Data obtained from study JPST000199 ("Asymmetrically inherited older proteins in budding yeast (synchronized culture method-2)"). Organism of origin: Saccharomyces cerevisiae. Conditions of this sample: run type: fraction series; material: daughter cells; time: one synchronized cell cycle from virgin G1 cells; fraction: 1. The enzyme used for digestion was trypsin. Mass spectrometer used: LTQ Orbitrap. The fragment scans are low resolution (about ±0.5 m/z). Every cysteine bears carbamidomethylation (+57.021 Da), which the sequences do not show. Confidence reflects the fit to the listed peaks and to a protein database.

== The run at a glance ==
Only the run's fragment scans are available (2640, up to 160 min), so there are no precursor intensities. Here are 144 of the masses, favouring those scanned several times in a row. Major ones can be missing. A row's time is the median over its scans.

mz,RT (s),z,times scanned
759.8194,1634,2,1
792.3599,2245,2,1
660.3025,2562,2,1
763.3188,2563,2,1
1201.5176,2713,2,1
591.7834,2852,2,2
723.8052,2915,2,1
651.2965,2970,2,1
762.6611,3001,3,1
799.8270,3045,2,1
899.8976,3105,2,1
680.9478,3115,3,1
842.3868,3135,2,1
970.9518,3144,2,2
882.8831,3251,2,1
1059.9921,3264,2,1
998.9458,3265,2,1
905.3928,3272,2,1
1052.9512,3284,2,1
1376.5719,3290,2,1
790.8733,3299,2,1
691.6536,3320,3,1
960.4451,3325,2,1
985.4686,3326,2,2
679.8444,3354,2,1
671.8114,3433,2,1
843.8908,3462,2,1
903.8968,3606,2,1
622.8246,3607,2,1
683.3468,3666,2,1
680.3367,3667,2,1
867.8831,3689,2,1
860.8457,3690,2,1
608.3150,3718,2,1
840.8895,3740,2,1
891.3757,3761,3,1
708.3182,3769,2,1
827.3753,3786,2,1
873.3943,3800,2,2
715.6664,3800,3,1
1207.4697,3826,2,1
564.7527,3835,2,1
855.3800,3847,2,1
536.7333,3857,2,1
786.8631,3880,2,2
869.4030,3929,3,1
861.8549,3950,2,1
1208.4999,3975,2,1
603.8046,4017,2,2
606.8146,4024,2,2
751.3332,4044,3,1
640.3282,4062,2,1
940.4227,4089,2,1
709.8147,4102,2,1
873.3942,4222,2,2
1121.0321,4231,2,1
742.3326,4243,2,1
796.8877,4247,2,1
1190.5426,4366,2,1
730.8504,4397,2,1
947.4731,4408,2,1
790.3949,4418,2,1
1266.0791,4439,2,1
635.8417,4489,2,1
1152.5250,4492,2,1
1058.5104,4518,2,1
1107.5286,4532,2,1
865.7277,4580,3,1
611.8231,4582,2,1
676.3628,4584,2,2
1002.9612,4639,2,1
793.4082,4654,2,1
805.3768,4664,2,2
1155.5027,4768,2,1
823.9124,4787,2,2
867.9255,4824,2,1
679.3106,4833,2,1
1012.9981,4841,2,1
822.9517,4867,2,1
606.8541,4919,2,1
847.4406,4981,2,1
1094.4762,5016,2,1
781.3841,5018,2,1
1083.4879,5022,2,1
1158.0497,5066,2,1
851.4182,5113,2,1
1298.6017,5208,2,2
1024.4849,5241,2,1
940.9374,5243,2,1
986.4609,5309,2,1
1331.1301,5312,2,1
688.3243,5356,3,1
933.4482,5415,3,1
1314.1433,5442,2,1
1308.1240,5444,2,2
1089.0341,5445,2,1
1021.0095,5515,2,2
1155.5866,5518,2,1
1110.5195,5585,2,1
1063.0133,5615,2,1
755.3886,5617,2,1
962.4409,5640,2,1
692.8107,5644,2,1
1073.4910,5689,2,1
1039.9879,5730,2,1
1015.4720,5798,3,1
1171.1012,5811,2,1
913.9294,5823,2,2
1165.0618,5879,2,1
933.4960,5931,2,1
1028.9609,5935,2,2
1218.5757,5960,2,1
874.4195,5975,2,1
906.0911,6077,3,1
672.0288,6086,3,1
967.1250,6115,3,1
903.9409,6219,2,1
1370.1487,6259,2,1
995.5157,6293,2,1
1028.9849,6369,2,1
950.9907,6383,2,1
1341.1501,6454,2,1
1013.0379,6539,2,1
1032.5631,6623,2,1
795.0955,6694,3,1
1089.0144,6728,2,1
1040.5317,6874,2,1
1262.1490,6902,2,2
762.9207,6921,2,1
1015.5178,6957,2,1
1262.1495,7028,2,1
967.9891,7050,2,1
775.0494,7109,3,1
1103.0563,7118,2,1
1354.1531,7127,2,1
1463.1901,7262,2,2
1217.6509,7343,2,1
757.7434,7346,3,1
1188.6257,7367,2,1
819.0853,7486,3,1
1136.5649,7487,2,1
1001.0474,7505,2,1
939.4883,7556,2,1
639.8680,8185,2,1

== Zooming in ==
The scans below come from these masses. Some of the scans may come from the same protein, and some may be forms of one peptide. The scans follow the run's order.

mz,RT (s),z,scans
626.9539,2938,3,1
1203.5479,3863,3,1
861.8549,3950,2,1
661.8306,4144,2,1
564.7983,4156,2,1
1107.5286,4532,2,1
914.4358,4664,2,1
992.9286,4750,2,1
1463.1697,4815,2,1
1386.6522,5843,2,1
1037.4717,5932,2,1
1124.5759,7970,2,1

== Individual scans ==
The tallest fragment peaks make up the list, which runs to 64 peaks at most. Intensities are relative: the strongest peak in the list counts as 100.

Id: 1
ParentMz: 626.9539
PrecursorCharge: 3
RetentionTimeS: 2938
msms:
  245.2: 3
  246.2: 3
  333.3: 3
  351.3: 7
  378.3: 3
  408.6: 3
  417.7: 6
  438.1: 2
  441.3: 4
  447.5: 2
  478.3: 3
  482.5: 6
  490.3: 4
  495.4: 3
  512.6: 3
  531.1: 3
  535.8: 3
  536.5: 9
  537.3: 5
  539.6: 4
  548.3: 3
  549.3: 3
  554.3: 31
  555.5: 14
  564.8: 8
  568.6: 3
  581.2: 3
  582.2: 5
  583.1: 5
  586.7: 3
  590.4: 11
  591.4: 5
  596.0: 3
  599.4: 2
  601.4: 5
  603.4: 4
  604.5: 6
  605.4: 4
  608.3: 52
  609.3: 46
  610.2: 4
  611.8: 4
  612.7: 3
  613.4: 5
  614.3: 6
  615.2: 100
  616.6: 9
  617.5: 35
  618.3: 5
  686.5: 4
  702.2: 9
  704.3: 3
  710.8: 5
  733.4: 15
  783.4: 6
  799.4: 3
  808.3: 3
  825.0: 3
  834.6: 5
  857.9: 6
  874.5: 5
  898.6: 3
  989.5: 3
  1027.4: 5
Putative peptide: ETDIKDVDETNEDEVK
P(correct): 0.99
Source protein: Superkiller protein 3 (SKI3, P17883)
What each peak is: 490.3 y4 | 733.4 y6 +NE | 710.8 y12^2+ | 825.0 y14^2+ +DI | 783.4 b7-H2O | 564.8 b10-H2O^2+ | 702.2 b6 or y12-H2O^2+

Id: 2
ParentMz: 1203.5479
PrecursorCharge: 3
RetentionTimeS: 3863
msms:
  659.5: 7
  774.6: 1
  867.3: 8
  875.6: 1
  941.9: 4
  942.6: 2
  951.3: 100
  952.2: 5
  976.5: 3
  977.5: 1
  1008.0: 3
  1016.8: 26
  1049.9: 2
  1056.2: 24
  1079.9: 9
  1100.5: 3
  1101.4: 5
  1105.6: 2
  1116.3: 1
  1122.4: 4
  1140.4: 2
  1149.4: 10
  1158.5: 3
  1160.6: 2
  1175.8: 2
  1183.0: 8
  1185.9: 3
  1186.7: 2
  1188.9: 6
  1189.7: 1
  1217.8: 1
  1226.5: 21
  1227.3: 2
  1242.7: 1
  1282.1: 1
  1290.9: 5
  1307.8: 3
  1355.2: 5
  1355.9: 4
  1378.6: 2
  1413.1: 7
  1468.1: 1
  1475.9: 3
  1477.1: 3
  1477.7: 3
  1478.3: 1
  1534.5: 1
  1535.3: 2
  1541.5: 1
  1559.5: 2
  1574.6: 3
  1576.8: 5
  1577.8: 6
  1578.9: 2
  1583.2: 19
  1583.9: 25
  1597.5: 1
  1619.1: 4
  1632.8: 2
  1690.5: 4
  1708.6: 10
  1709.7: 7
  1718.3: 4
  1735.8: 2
Putative peptide: EDQAPDEDEEGPPPAMPARPTATTETTDATAAAVR
P(correct): 0.99
Source protein: Actin cytoskeleton-regulatory complex protein SLA1 (SLA1, P32790)
What each peak is: 659.5 y7 | 976.5 y10 +TTD | 1307.8 y13 +TTE | 1576.8 y16 +PTA | 867.3 y17^2+ +R | 951.3 y19^2+ +PA | 1016.8 y20^2+ +M | 1100.5 y22^2+ +PA | 1149.4 y23^2+ +P | 1226.5 y25^2+ +GP | 1290.9 y26^2+ +E | 1355.2 y27^2+ +E | 1413.1 y28^2+ +D | 1583.2 y31^2+ +PDE | 1056.2 y31^3+ | 1619.1 y32^2+ +A | 1079.9 y32^3+ | 1122.4 y33^3+ +Q | 1158.5 b10 | 1577.8 b15 | 1708.6 b16 +M | 1475.9 b28^2+ | 1632.8 b32^2+ | 977.5 y10 13C | 1578.9 b15 13C | 1709.7 b16 13C

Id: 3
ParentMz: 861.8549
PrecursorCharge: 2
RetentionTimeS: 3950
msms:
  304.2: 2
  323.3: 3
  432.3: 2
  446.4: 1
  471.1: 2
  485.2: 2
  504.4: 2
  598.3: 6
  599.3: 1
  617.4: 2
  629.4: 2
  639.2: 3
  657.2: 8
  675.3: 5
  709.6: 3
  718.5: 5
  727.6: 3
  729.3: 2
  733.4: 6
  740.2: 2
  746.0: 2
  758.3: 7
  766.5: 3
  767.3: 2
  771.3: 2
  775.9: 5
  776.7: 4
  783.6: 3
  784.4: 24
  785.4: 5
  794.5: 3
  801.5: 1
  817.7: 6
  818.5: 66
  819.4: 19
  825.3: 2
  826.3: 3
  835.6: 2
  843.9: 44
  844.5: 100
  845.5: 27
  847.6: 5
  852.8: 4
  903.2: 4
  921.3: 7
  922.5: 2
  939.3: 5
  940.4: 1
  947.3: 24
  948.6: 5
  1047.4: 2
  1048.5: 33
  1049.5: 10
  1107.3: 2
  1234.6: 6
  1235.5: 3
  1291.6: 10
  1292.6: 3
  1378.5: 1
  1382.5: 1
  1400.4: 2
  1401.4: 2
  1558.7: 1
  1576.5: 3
Putative peptide: GDDGSGWTYGECDGLK(+6)
P(correct): 0.99
Source protein: Protein BZZ1 (BZZ1, P38822)
What each peak is: 323.3 y3 +GLK(+6) | 598.3 y5 +CD | 727.6 y6 +E | 784.4 y7 +G | 947.3 y8 +Y | 1048.5 y9 +T | 1234.6 y10 +W | 1291.6 y11 +G | 718.5 y13^2+ +GS | 775.9 y14^2+ +D | 675.3 b7 | 939.3 b9 +TY | 1400.4 b13 | 657.2 b7-H2O | 758.3 b8-H2O | 921.3 b9-H2O | 1382.5 b13-H2O | 852.8 precursor-H2O^2+ | 599.3 y5 13C | 785.4 y7 13C | 922.5 b9-H2O 13C | 940.4 b9 13C | 1049.5 y9 13C | 1235.5 y10 13C | 1292.6 y11 13C | 1401.4 b13 13C

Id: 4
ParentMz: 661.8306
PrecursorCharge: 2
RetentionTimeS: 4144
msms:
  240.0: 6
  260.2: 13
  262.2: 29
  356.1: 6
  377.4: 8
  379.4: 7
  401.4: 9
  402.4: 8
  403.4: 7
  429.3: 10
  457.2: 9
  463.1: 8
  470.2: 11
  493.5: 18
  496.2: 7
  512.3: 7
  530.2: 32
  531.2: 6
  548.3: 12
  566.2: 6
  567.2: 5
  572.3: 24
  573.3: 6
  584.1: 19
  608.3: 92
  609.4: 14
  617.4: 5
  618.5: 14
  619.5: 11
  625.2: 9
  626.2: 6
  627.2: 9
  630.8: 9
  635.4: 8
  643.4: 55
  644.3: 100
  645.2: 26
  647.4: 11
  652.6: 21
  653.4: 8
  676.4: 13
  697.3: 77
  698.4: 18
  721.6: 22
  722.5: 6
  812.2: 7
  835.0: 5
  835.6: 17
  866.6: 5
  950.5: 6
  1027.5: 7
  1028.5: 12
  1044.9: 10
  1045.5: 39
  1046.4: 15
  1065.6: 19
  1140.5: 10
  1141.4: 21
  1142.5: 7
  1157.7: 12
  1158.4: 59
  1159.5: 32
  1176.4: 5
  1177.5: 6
Putative peptide: EQDDNIDNLIK(+6)
P(correct): 0.99
Source protein: Ubiquitin carboxyl-terminal hydrolase 13 (UBP13, P38187)
What each peak is: 379.4 y3 +LIK(+6) | 493.5 y4 +N | 608.3 y5 +D | 721.6 y6 +I | 835.6 y7 +N | 950.5 y8 +D | 1065.6 y9 +D | 240.0 b2-H2O | 356.1 b3-NH3 | 470.2 b4-H2O | 697.3 b6-H2O | 609.4 y5 13C | 722.5 y6 13C

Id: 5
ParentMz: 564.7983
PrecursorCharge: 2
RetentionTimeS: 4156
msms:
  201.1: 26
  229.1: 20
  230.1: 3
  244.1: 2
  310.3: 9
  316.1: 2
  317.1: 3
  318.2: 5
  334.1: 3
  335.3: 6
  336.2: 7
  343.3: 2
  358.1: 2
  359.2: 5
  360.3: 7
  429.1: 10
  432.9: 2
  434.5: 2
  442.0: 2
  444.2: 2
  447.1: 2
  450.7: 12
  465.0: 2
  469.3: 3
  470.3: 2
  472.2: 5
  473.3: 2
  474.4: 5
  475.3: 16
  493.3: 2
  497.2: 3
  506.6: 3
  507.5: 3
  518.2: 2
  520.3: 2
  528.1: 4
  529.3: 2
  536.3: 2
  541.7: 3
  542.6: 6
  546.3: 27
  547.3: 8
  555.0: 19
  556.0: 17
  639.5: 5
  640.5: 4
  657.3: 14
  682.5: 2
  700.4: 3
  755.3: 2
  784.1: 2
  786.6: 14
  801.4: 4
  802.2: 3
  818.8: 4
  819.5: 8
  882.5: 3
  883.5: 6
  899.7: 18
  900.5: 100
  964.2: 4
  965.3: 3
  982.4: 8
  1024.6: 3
Putative peptide: DINEDILYK(+6)
P(correct): 0.99
Source protein: L-asparaginase 1 (ASP1, P38986)
What each peak is: 316.1 y2 +YK(+6) | 429.1 y3 +L | 657.3 y5 +DI | 786.6 y6 +E | 900.5 y7 +N | 450.7 y7^2+ | 229.1 b2 +DI | 343.3 b3 +N | 472.2 b4 +E | 700.4 b6 +DI | 882.5 y7-H2O | 883.5 y7-NH3 | 201.1 a2 | 473.3 b4 13C

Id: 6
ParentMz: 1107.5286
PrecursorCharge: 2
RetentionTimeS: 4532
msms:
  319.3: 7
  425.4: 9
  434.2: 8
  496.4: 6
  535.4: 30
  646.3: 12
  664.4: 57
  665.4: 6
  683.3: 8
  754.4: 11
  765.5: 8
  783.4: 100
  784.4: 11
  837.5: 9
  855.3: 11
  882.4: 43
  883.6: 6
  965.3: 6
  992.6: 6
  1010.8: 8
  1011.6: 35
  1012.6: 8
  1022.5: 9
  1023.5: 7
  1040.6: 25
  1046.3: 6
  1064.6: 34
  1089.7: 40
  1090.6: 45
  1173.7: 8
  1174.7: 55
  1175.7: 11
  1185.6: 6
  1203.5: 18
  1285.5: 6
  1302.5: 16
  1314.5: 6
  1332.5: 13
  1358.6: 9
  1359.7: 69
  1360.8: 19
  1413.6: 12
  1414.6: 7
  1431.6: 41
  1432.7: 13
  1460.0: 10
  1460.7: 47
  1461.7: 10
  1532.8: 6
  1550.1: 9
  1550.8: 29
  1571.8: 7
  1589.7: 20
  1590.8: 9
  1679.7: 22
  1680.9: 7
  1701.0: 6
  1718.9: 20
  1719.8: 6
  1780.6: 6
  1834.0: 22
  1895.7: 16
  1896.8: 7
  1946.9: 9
Putative peptide: APVIDEETGQYEVLETDGSR(+6)
P(correct): 0.99
Source protein: Serine/threonine-protein kinase RIO1 (RIO1, Q12196)
What each peak is: 783.4 y7 | 882.4 y8 +V | 1011.6 y9 +E | 1174.7 y10 +Y | 1302.5 y11 +Q | 1359.7 y12 +G | 1460.7 y13 +T | 1589.7 y14 +E | 1718.9 y15 +E | 1834.0 y16 +D | 496.4 b5 | 754.4 b7 +EE | 855.3 b8 +T | 1040.6 b10 +GQ | 1203.5 b11 +Y | 1332.5 b12 +E | 1431.6 b13 +V | 765.5 y7-H2O | 1285.5 y11-NH3 | 1571.8 y14-H2O | 1701.0 y15-H2O | 837.5 b8-H2O | 1022.5 b10-H2O | 1185.6 b11-H2O | 1314.5 b12-H2O | 1413.6 b13-H2O | 1946.9 y17 or b18 | 784.4 y7 13C | 883.6 y8 13C | 1012.6 y9 13C | 1175.7 y10 13C | 1360.8 y12 13C | 1432.7 b13 13C | 1461.7 y13 13C | 1590.8 y14 13C | 1719.8 y15 13C

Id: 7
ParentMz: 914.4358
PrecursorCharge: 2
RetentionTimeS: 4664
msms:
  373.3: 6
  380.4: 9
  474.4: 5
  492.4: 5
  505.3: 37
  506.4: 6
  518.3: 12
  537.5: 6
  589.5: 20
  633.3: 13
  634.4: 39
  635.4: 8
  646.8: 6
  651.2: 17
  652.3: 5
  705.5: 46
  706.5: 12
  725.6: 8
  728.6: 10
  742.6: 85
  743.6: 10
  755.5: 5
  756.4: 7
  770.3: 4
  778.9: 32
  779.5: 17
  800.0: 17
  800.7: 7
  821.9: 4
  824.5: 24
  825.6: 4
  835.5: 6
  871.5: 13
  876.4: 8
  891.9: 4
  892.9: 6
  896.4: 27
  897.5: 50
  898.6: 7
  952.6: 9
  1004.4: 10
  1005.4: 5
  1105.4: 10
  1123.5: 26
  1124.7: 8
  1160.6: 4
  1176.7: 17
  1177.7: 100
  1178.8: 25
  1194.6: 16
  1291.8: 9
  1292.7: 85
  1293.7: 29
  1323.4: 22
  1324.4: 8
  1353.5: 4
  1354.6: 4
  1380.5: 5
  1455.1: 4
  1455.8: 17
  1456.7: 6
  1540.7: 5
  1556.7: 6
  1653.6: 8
Putative peptide: DGVTYDPQQLAEGCIR(+6)
P(correct): 0.90
Source protein: 25S rRNA (cytosine(2278)-C(5))-methyltransferase (RCM1, P53972)
What each peak is: 824.5 y7 | 952.6 y8 +Q | 1177.7 y10 +PQ | 589.5 y10^2+ | 1292.7 y11 +D | 1455.8 y12 +Y | 728.6 y12^2+ | 1556.7 y13 +T | 778.9 y13^2+ | 373.3 b4 | 651.2 b6 +YD | 876.4 b8 +PQ | 1004.4 b9 +Q | 518.3 b5-H2O | 633.3 b6-H2O | 652.3 b6 13C | 825.6 y7 13C | 1005.4 b9 13C | 1178.8 y10 13C | 1293.7 y11 13C | 1456.7 y12 13C

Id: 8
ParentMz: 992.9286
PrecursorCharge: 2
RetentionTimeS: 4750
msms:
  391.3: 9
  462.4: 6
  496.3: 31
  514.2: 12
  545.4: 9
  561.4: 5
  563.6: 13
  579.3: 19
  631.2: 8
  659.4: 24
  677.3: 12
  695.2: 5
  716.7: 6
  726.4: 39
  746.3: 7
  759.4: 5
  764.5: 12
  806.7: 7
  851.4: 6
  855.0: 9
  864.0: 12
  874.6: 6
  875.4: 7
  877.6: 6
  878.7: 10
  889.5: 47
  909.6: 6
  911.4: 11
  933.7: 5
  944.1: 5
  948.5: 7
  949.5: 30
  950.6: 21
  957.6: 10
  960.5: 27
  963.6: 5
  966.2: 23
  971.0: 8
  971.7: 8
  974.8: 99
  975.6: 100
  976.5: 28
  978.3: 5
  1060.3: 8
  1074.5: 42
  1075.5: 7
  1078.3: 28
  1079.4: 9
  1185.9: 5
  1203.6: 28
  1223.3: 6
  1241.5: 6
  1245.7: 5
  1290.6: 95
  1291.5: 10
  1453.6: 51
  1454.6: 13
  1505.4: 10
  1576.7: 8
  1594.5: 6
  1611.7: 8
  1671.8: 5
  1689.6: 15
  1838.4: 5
Putative peptide: EEDGTYSENAYYTAIMK
P(correct): 0.99
Source protein: Multisubstrate pseudouridine synthase 7 (PUS7, Q08647)
What each peak is: 391.3 y3 +IMK | 462.4 y4 +A | 563.6 y5 +T | 726.4 y6 +Y | 889.5 y7 +Y | 960.5 y8 +A | 1074.5 y9 +N | 1203.6 y10 +E | 1290.6 y11 +S | 1453.6 y12 +Y | 1611.7 y14 +GT | 806.7 y14^2+ | 864.0 y15^2+ +D | 695.2 b6 | 911.4 b8 +SE | 1594.5 b14 | 545.4 y5-H2O | 855.0 y15-H2O^2+ | 514.2 b5-H2O | 677.3 b6-H2O | 1078.3 b10-H2O | 1241.5 b11-H2O | 1505.4 b13-H2O | 1576.7 b14-H2O | 1689.6 b15-H2O | 1075.5 y9 13C | 1291.5 y11 13C | 1454.6 y12 13C

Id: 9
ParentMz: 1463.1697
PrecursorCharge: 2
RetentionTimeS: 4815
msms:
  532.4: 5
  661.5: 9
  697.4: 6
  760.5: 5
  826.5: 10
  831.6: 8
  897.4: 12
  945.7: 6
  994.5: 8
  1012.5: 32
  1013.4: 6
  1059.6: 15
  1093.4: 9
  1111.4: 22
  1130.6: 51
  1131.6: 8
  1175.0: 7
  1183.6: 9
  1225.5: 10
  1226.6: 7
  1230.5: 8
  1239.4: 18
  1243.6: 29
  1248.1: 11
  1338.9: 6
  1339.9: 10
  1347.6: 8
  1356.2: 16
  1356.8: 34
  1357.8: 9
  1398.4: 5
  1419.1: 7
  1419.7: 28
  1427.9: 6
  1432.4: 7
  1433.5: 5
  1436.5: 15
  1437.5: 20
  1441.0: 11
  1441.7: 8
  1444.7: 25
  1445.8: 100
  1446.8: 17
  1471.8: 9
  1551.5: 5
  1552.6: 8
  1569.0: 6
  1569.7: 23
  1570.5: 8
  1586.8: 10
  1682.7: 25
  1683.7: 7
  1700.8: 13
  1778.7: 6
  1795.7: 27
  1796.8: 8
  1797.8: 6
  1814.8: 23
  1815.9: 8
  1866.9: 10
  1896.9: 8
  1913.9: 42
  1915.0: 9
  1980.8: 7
Putative peptide: TLTDEHEADVNNDDIIANNAVEEIDR
P(correct): 0.99
Source protein: Protein ERP2 (ERP2, P39704)
What each peak is: 661.5 y5 | 760.5 y6 +V | 831.6 y7 +A | 945.7 y8 +N | 1059.6 y9 +N | 1130.6 y10 +A | 1243.6 y11 +I | 1356.8 y12 +I | 1471.8 y13 +D | 1586.8 y14 +D | 1700.8 y15 +N | 1814.8 y16 +N | 1913.9 y17 +V | 1183.6 y21^2+ | 1248.1 y22^2+ +E | 1356.2 y24^2+ +TD | 697.4 b6 | 826.5 b7 +E | 897.4 b8 +A | 1012.5 b9 +D | 1111.4 b10 +V | 1225.5 b11 +N | 1682.7 b15 | 1795.7 b16 +I | 1866.9 b17 +A | 1980.8 b18 +N | 1338.9 y12-H2O | 1896.9 y17-NH3 | 994.5 b9-H2O | 1093.4 b10-H2O | 1437.5 b13-NH3 | 1551.5 b14-H2O | 1552.6 b14-NH3 | 1778.7 b16-NH3 | 1569.7 b14 or y14-NH3 | 1013.4 b9 13C | 1131.6 y10 13C | 1357.8 y12 13C | 1683.7 b15 13C | 1815.9 y16 13C | 1915.0 y17 13C

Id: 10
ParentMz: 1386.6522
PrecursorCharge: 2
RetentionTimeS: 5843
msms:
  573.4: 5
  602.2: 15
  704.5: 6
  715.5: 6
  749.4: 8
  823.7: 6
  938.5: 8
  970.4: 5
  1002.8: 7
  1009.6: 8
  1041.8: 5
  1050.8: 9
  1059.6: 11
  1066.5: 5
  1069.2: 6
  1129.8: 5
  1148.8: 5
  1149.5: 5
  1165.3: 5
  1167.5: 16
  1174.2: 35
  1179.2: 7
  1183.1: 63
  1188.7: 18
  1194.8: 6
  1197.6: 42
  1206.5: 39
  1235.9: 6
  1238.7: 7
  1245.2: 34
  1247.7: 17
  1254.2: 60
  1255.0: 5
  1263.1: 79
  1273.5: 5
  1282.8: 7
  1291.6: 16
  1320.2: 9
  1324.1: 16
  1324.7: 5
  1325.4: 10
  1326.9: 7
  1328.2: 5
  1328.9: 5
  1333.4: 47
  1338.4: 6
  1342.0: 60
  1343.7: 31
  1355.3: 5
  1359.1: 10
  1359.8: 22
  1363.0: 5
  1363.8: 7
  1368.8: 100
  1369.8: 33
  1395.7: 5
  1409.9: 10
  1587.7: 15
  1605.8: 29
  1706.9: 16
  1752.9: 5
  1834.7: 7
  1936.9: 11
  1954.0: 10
Putative peptide: DYEPLMSTETPLPLHNDNSGTVLGTA
P(correct): 0.99
Source protein: Rhomboid-type serine protease 2 (RBD2, Q12270)
What each peak is: 1395.7 y14 | 1605.8 y16 +PL | 1706.9 y17 +T | 1183.1 y23^2+ | 1247.7 y24^2+ +E | 749.4 b6 | 1066.5 b9 +STE | 1167.5 b10 +T | 1587.7 b14 | 1954.0 b17 +HND | 1206.5 b22^2+ | 1263.1 b23^2+ +L | 1291.6 b24^2+ +G | 1342.0 b25^2+ +T | 1174.2 y23-H2O^2+ | 1238.7 y24-H2O^2+ | 1320.2 y25-H2O^2+ | 1149.5 b10-H2O | 1359.8 b12-H2O | 1936.9 y19 or b17-NH3

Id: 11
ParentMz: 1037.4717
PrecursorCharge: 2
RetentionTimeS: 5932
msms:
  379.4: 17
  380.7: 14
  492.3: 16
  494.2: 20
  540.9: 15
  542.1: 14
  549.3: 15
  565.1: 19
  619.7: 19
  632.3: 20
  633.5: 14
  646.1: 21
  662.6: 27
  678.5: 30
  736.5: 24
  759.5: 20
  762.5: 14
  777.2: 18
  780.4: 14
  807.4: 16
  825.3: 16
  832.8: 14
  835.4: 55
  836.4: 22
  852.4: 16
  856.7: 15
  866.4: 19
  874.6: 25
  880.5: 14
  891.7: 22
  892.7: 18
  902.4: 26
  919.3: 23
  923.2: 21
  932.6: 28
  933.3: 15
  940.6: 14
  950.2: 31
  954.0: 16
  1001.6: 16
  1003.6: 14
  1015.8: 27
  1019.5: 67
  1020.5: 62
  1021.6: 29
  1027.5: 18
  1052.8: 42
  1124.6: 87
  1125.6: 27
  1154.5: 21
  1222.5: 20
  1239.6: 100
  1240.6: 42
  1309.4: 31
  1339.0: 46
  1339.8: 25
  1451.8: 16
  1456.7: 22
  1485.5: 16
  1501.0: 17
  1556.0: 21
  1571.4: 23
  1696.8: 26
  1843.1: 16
Putative peptide: DVTCFIVDPSCSGSGIFGR
P(correct): 0.99
Source protein: 25S rRNA (cytosine(2278)-C(5))-methyltransferase (RCM1, P53972)
What each peak is: 379.4 y3 +FGR | 492.3 y4 +I | 549.3 y5 +G | 780.4 y8 +SGS | 940.6 y9 +C | 1027.5 y10 +S | 1124.6 y11 +P | 1239.6 y12 +D | 1339.0 y13 +V | 1451.8 y14 +I | 736.5 b6 | 835.4 b7 +V | 950.2 b8 +D | 762.5 y8-H2O | 1222.5 y12-NH3 | 932.6 b8-H2O | 807.4 a7 | 836.4 b7 13C | 1125.6 y11 13C | 1240.6 y12 13C

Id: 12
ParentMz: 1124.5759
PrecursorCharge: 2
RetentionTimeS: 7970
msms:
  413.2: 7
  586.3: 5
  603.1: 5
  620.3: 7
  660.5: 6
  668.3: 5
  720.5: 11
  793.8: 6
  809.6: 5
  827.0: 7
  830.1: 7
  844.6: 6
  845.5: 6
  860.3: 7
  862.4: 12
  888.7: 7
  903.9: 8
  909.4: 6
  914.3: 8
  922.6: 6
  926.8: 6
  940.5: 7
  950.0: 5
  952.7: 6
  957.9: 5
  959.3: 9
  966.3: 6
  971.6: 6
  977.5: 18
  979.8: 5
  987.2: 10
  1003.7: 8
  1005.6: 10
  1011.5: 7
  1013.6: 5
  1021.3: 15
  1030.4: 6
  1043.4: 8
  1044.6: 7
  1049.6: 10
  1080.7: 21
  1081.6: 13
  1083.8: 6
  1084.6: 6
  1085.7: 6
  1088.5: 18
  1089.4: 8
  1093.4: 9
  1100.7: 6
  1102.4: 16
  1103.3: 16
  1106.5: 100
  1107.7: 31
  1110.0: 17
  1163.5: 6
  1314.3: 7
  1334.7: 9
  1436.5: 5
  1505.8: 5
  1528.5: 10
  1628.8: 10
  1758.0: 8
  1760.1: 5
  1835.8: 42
Putative peptide: LADIPPLTLALSEYMENTSGL
P(correct): 0.90
Source protein: Chromatin structure-remodeling complex subunit RSC9 (RSC9, Q03124)
What each peak is: 620.3 y6 | 914.3 y8 +YM | 1043.4 y9 +E | 1528.5 y14 | 1835.8 y17 +PPL | 413.2 b4 | 720.5 b7 +PPL | 1005.6 b10 +TLA | 1334.7 b13 +LSE | 1628.8 b15 +YM | 1758.0 b16 +E | 603.1 y6-NH3 | 1100.7 b11-H2O | 977.5 a10

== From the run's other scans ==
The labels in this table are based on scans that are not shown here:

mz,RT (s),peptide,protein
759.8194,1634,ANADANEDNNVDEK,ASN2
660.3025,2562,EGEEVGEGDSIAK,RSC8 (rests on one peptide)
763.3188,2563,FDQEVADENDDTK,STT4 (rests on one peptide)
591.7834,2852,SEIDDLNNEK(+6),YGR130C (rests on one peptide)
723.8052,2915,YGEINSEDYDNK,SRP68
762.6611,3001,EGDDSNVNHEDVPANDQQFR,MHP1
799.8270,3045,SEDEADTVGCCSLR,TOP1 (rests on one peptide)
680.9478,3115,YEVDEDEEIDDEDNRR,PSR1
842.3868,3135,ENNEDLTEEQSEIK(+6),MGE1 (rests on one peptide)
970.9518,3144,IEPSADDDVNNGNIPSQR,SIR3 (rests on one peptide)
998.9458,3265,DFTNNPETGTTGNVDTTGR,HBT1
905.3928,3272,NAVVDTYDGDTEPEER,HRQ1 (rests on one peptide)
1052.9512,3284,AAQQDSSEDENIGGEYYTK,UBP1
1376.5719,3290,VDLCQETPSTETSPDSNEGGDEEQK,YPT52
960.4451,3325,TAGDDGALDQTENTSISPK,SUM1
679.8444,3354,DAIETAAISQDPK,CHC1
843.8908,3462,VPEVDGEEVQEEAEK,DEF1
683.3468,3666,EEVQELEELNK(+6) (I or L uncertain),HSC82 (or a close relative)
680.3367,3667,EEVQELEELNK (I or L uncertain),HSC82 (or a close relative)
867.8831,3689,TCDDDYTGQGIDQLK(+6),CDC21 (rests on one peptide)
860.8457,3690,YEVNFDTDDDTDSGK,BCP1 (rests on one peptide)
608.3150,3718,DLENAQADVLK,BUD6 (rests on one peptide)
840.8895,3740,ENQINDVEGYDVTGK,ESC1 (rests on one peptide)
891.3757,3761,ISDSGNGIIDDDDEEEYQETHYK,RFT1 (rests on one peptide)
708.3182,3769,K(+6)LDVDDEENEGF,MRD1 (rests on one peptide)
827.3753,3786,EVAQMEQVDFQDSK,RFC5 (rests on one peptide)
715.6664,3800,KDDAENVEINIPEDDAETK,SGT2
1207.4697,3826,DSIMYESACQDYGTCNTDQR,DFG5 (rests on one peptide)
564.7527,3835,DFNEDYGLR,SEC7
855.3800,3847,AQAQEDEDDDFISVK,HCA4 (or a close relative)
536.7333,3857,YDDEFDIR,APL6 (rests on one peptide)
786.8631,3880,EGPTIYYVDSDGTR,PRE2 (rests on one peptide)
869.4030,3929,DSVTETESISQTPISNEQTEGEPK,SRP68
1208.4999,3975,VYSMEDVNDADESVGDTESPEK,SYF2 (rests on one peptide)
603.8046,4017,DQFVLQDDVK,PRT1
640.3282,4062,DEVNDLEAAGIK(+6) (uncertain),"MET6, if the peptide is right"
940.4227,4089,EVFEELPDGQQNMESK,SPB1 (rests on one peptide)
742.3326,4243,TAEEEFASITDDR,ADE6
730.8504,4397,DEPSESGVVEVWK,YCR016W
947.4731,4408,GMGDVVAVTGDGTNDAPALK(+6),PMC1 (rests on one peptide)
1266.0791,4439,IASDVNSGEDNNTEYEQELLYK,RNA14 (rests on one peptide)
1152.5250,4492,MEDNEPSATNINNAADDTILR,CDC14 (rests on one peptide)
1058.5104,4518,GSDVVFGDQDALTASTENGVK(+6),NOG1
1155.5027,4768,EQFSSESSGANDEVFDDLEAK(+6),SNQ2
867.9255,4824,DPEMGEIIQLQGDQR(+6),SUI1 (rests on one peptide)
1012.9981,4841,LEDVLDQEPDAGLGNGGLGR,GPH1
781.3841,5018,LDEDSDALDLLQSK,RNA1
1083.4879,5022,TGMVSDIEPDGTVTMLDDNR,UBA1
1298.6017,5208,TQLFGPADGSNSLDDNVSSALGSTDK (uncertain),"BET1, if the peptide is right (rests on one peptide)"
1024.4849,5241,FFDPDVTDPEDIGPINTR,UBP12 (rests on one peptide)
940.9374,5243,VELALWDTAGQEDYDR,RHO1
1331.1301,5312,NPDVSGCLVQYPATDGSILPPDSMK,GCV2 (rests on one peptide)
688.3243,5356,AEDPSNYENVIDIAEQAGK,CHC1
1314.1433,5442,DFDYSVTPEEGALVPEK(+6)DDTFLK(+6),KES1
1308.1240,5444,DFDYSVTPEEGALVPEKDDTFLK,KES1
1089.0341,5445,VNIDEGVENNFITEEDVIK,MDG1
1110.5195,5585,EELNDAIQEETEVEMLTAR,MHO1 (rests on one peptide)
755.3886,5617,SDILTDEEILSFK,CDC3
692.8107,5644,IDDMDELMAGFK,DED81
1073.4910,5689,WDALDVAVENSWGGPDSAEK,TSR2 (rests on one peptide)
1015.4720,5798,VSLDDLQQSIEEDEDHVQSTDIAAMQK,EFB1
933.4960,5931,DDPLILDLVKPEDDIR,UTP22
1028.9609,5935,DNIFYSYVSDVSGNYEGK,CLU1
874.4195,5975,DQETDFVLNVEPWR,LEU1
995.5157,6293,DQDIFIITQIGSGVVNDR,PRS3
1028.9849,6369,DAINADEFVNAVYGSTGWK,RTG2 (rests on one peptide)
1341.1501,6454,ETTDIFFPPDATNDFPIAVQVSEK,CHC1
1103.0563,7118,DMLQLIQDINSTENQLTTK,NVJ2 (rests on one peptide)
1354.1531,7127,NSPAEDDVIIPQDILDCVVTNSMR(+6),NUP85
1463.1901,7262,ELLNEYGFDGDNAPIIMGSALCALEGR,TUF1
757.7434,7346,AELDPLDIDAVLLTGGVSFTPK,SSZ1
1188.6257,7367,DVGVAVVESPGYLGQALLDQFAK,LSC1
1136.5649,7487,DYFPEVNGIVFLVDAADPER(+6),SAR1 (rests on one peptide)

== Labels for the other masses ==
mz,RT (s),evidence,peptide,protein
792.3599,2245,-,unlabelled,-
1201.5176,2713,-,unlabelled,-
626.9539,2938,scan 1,ETDIKDVDETNEDEVK,SKI3
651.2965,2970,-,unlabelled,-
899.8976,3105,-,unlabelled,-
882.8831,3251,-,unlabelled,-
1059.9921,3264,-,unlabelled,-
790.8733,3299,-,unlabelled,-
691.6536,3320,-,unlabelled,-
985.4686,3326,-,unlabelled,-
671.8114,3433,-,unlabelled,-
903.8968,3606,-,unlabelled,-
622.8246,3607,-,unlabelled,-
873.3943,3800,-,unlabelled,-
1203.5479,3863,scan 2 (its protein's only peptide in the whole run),EDQAPDEDEEGPPPAMPARPTATTETTDATAAAVR,SLA1 (rests on one peptide)
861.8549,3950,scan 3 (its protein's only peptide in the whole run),GDDGSGWTYGECDGLK(+6),BZZ1 (rests on one peptide)
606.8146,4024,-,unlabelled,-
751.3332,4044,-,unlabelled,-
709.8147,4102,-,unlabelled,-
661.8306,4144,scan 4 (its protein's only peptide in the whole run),EQDDNIDNLIK(+6),UBP13 (rests on one peptide)
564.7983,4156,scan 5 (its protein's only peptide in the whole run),DINEDILYK(+6),ASP1 (rests on one peptide)
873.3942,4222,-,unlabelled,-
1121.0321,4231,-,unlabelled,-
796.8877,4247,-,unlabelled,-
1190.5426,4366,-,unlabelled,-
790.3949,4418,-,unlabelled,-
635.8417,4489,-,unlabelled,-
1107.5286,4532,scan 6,APVIDEETGQYEVLETDGSR(+6),RIO1
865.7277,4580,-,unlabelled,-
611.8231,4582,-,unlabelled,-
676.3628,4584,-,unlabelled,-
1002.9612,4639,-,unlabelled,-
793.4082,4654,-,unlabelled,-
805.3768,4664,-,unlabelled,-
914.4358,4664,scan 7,DGVTYDPQQLAEGCIR(+6),RCM1
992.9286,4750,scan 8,EEDGTYSENAYYTAIMK,PUS7
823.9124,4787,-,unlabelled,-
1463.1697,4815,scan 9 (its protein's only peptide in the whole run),TLTDEHEADVNNDDIIANNAVEEIDR,ERP2 (rests on one peptide)
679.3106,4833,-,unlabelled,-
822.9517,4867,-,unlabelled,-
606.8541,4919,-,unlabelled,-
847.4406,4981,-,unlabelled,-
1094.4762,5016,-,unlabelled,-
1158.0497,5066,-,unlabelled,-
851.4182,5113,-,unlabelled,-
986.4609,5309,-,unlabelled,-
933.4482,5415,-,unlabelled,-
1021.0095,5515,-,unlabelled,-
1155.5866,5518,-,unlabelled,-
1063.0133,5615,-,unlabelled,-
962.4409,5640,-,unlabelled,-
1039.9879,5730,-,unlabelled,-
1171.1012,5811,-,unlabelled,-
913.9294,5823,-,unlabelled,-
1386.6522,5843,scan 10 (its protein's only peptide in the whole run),DYEPLMSTETPLPLHNDNSGTVLGTA,RBD2 (rests on one peptide)
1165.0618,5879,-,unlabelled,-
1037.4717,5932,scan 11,DVTCFIVDPSCSGSGIFGR,RCM1
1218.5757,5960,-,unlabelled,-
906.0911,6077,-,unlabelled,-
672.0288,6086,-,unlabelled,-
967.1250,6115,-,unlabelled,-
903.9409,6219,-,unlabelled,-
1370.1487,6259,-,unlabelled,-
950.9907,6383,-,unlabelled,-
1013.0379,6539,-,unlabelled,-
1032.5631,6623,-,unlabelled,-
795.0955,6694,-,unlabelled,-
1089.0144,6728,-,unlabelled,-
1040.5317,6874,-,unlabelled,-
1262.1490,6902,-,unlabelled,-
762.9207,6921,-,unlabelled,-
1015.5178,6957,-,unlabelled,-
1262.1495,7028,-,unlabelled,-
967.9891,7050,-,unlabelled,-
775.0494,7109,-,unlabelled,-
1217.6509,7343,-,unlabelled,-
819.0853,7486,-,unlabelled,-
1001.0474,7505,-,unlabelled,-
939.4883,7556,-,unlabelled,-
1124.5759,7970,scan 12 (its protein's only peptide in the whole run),LADIPPLTLALSEYMENTSGL,RSC9 (rests on one peptide)
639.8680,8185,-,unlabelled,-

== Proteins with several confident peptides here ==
- Scans 7 and 11: 2 peptides of 25S rRNA (cytosine(2278)-C(5))-methyltransferase (RCM1, P53972). These scans cover residues 320-338 and 456-471 of its 490 residues.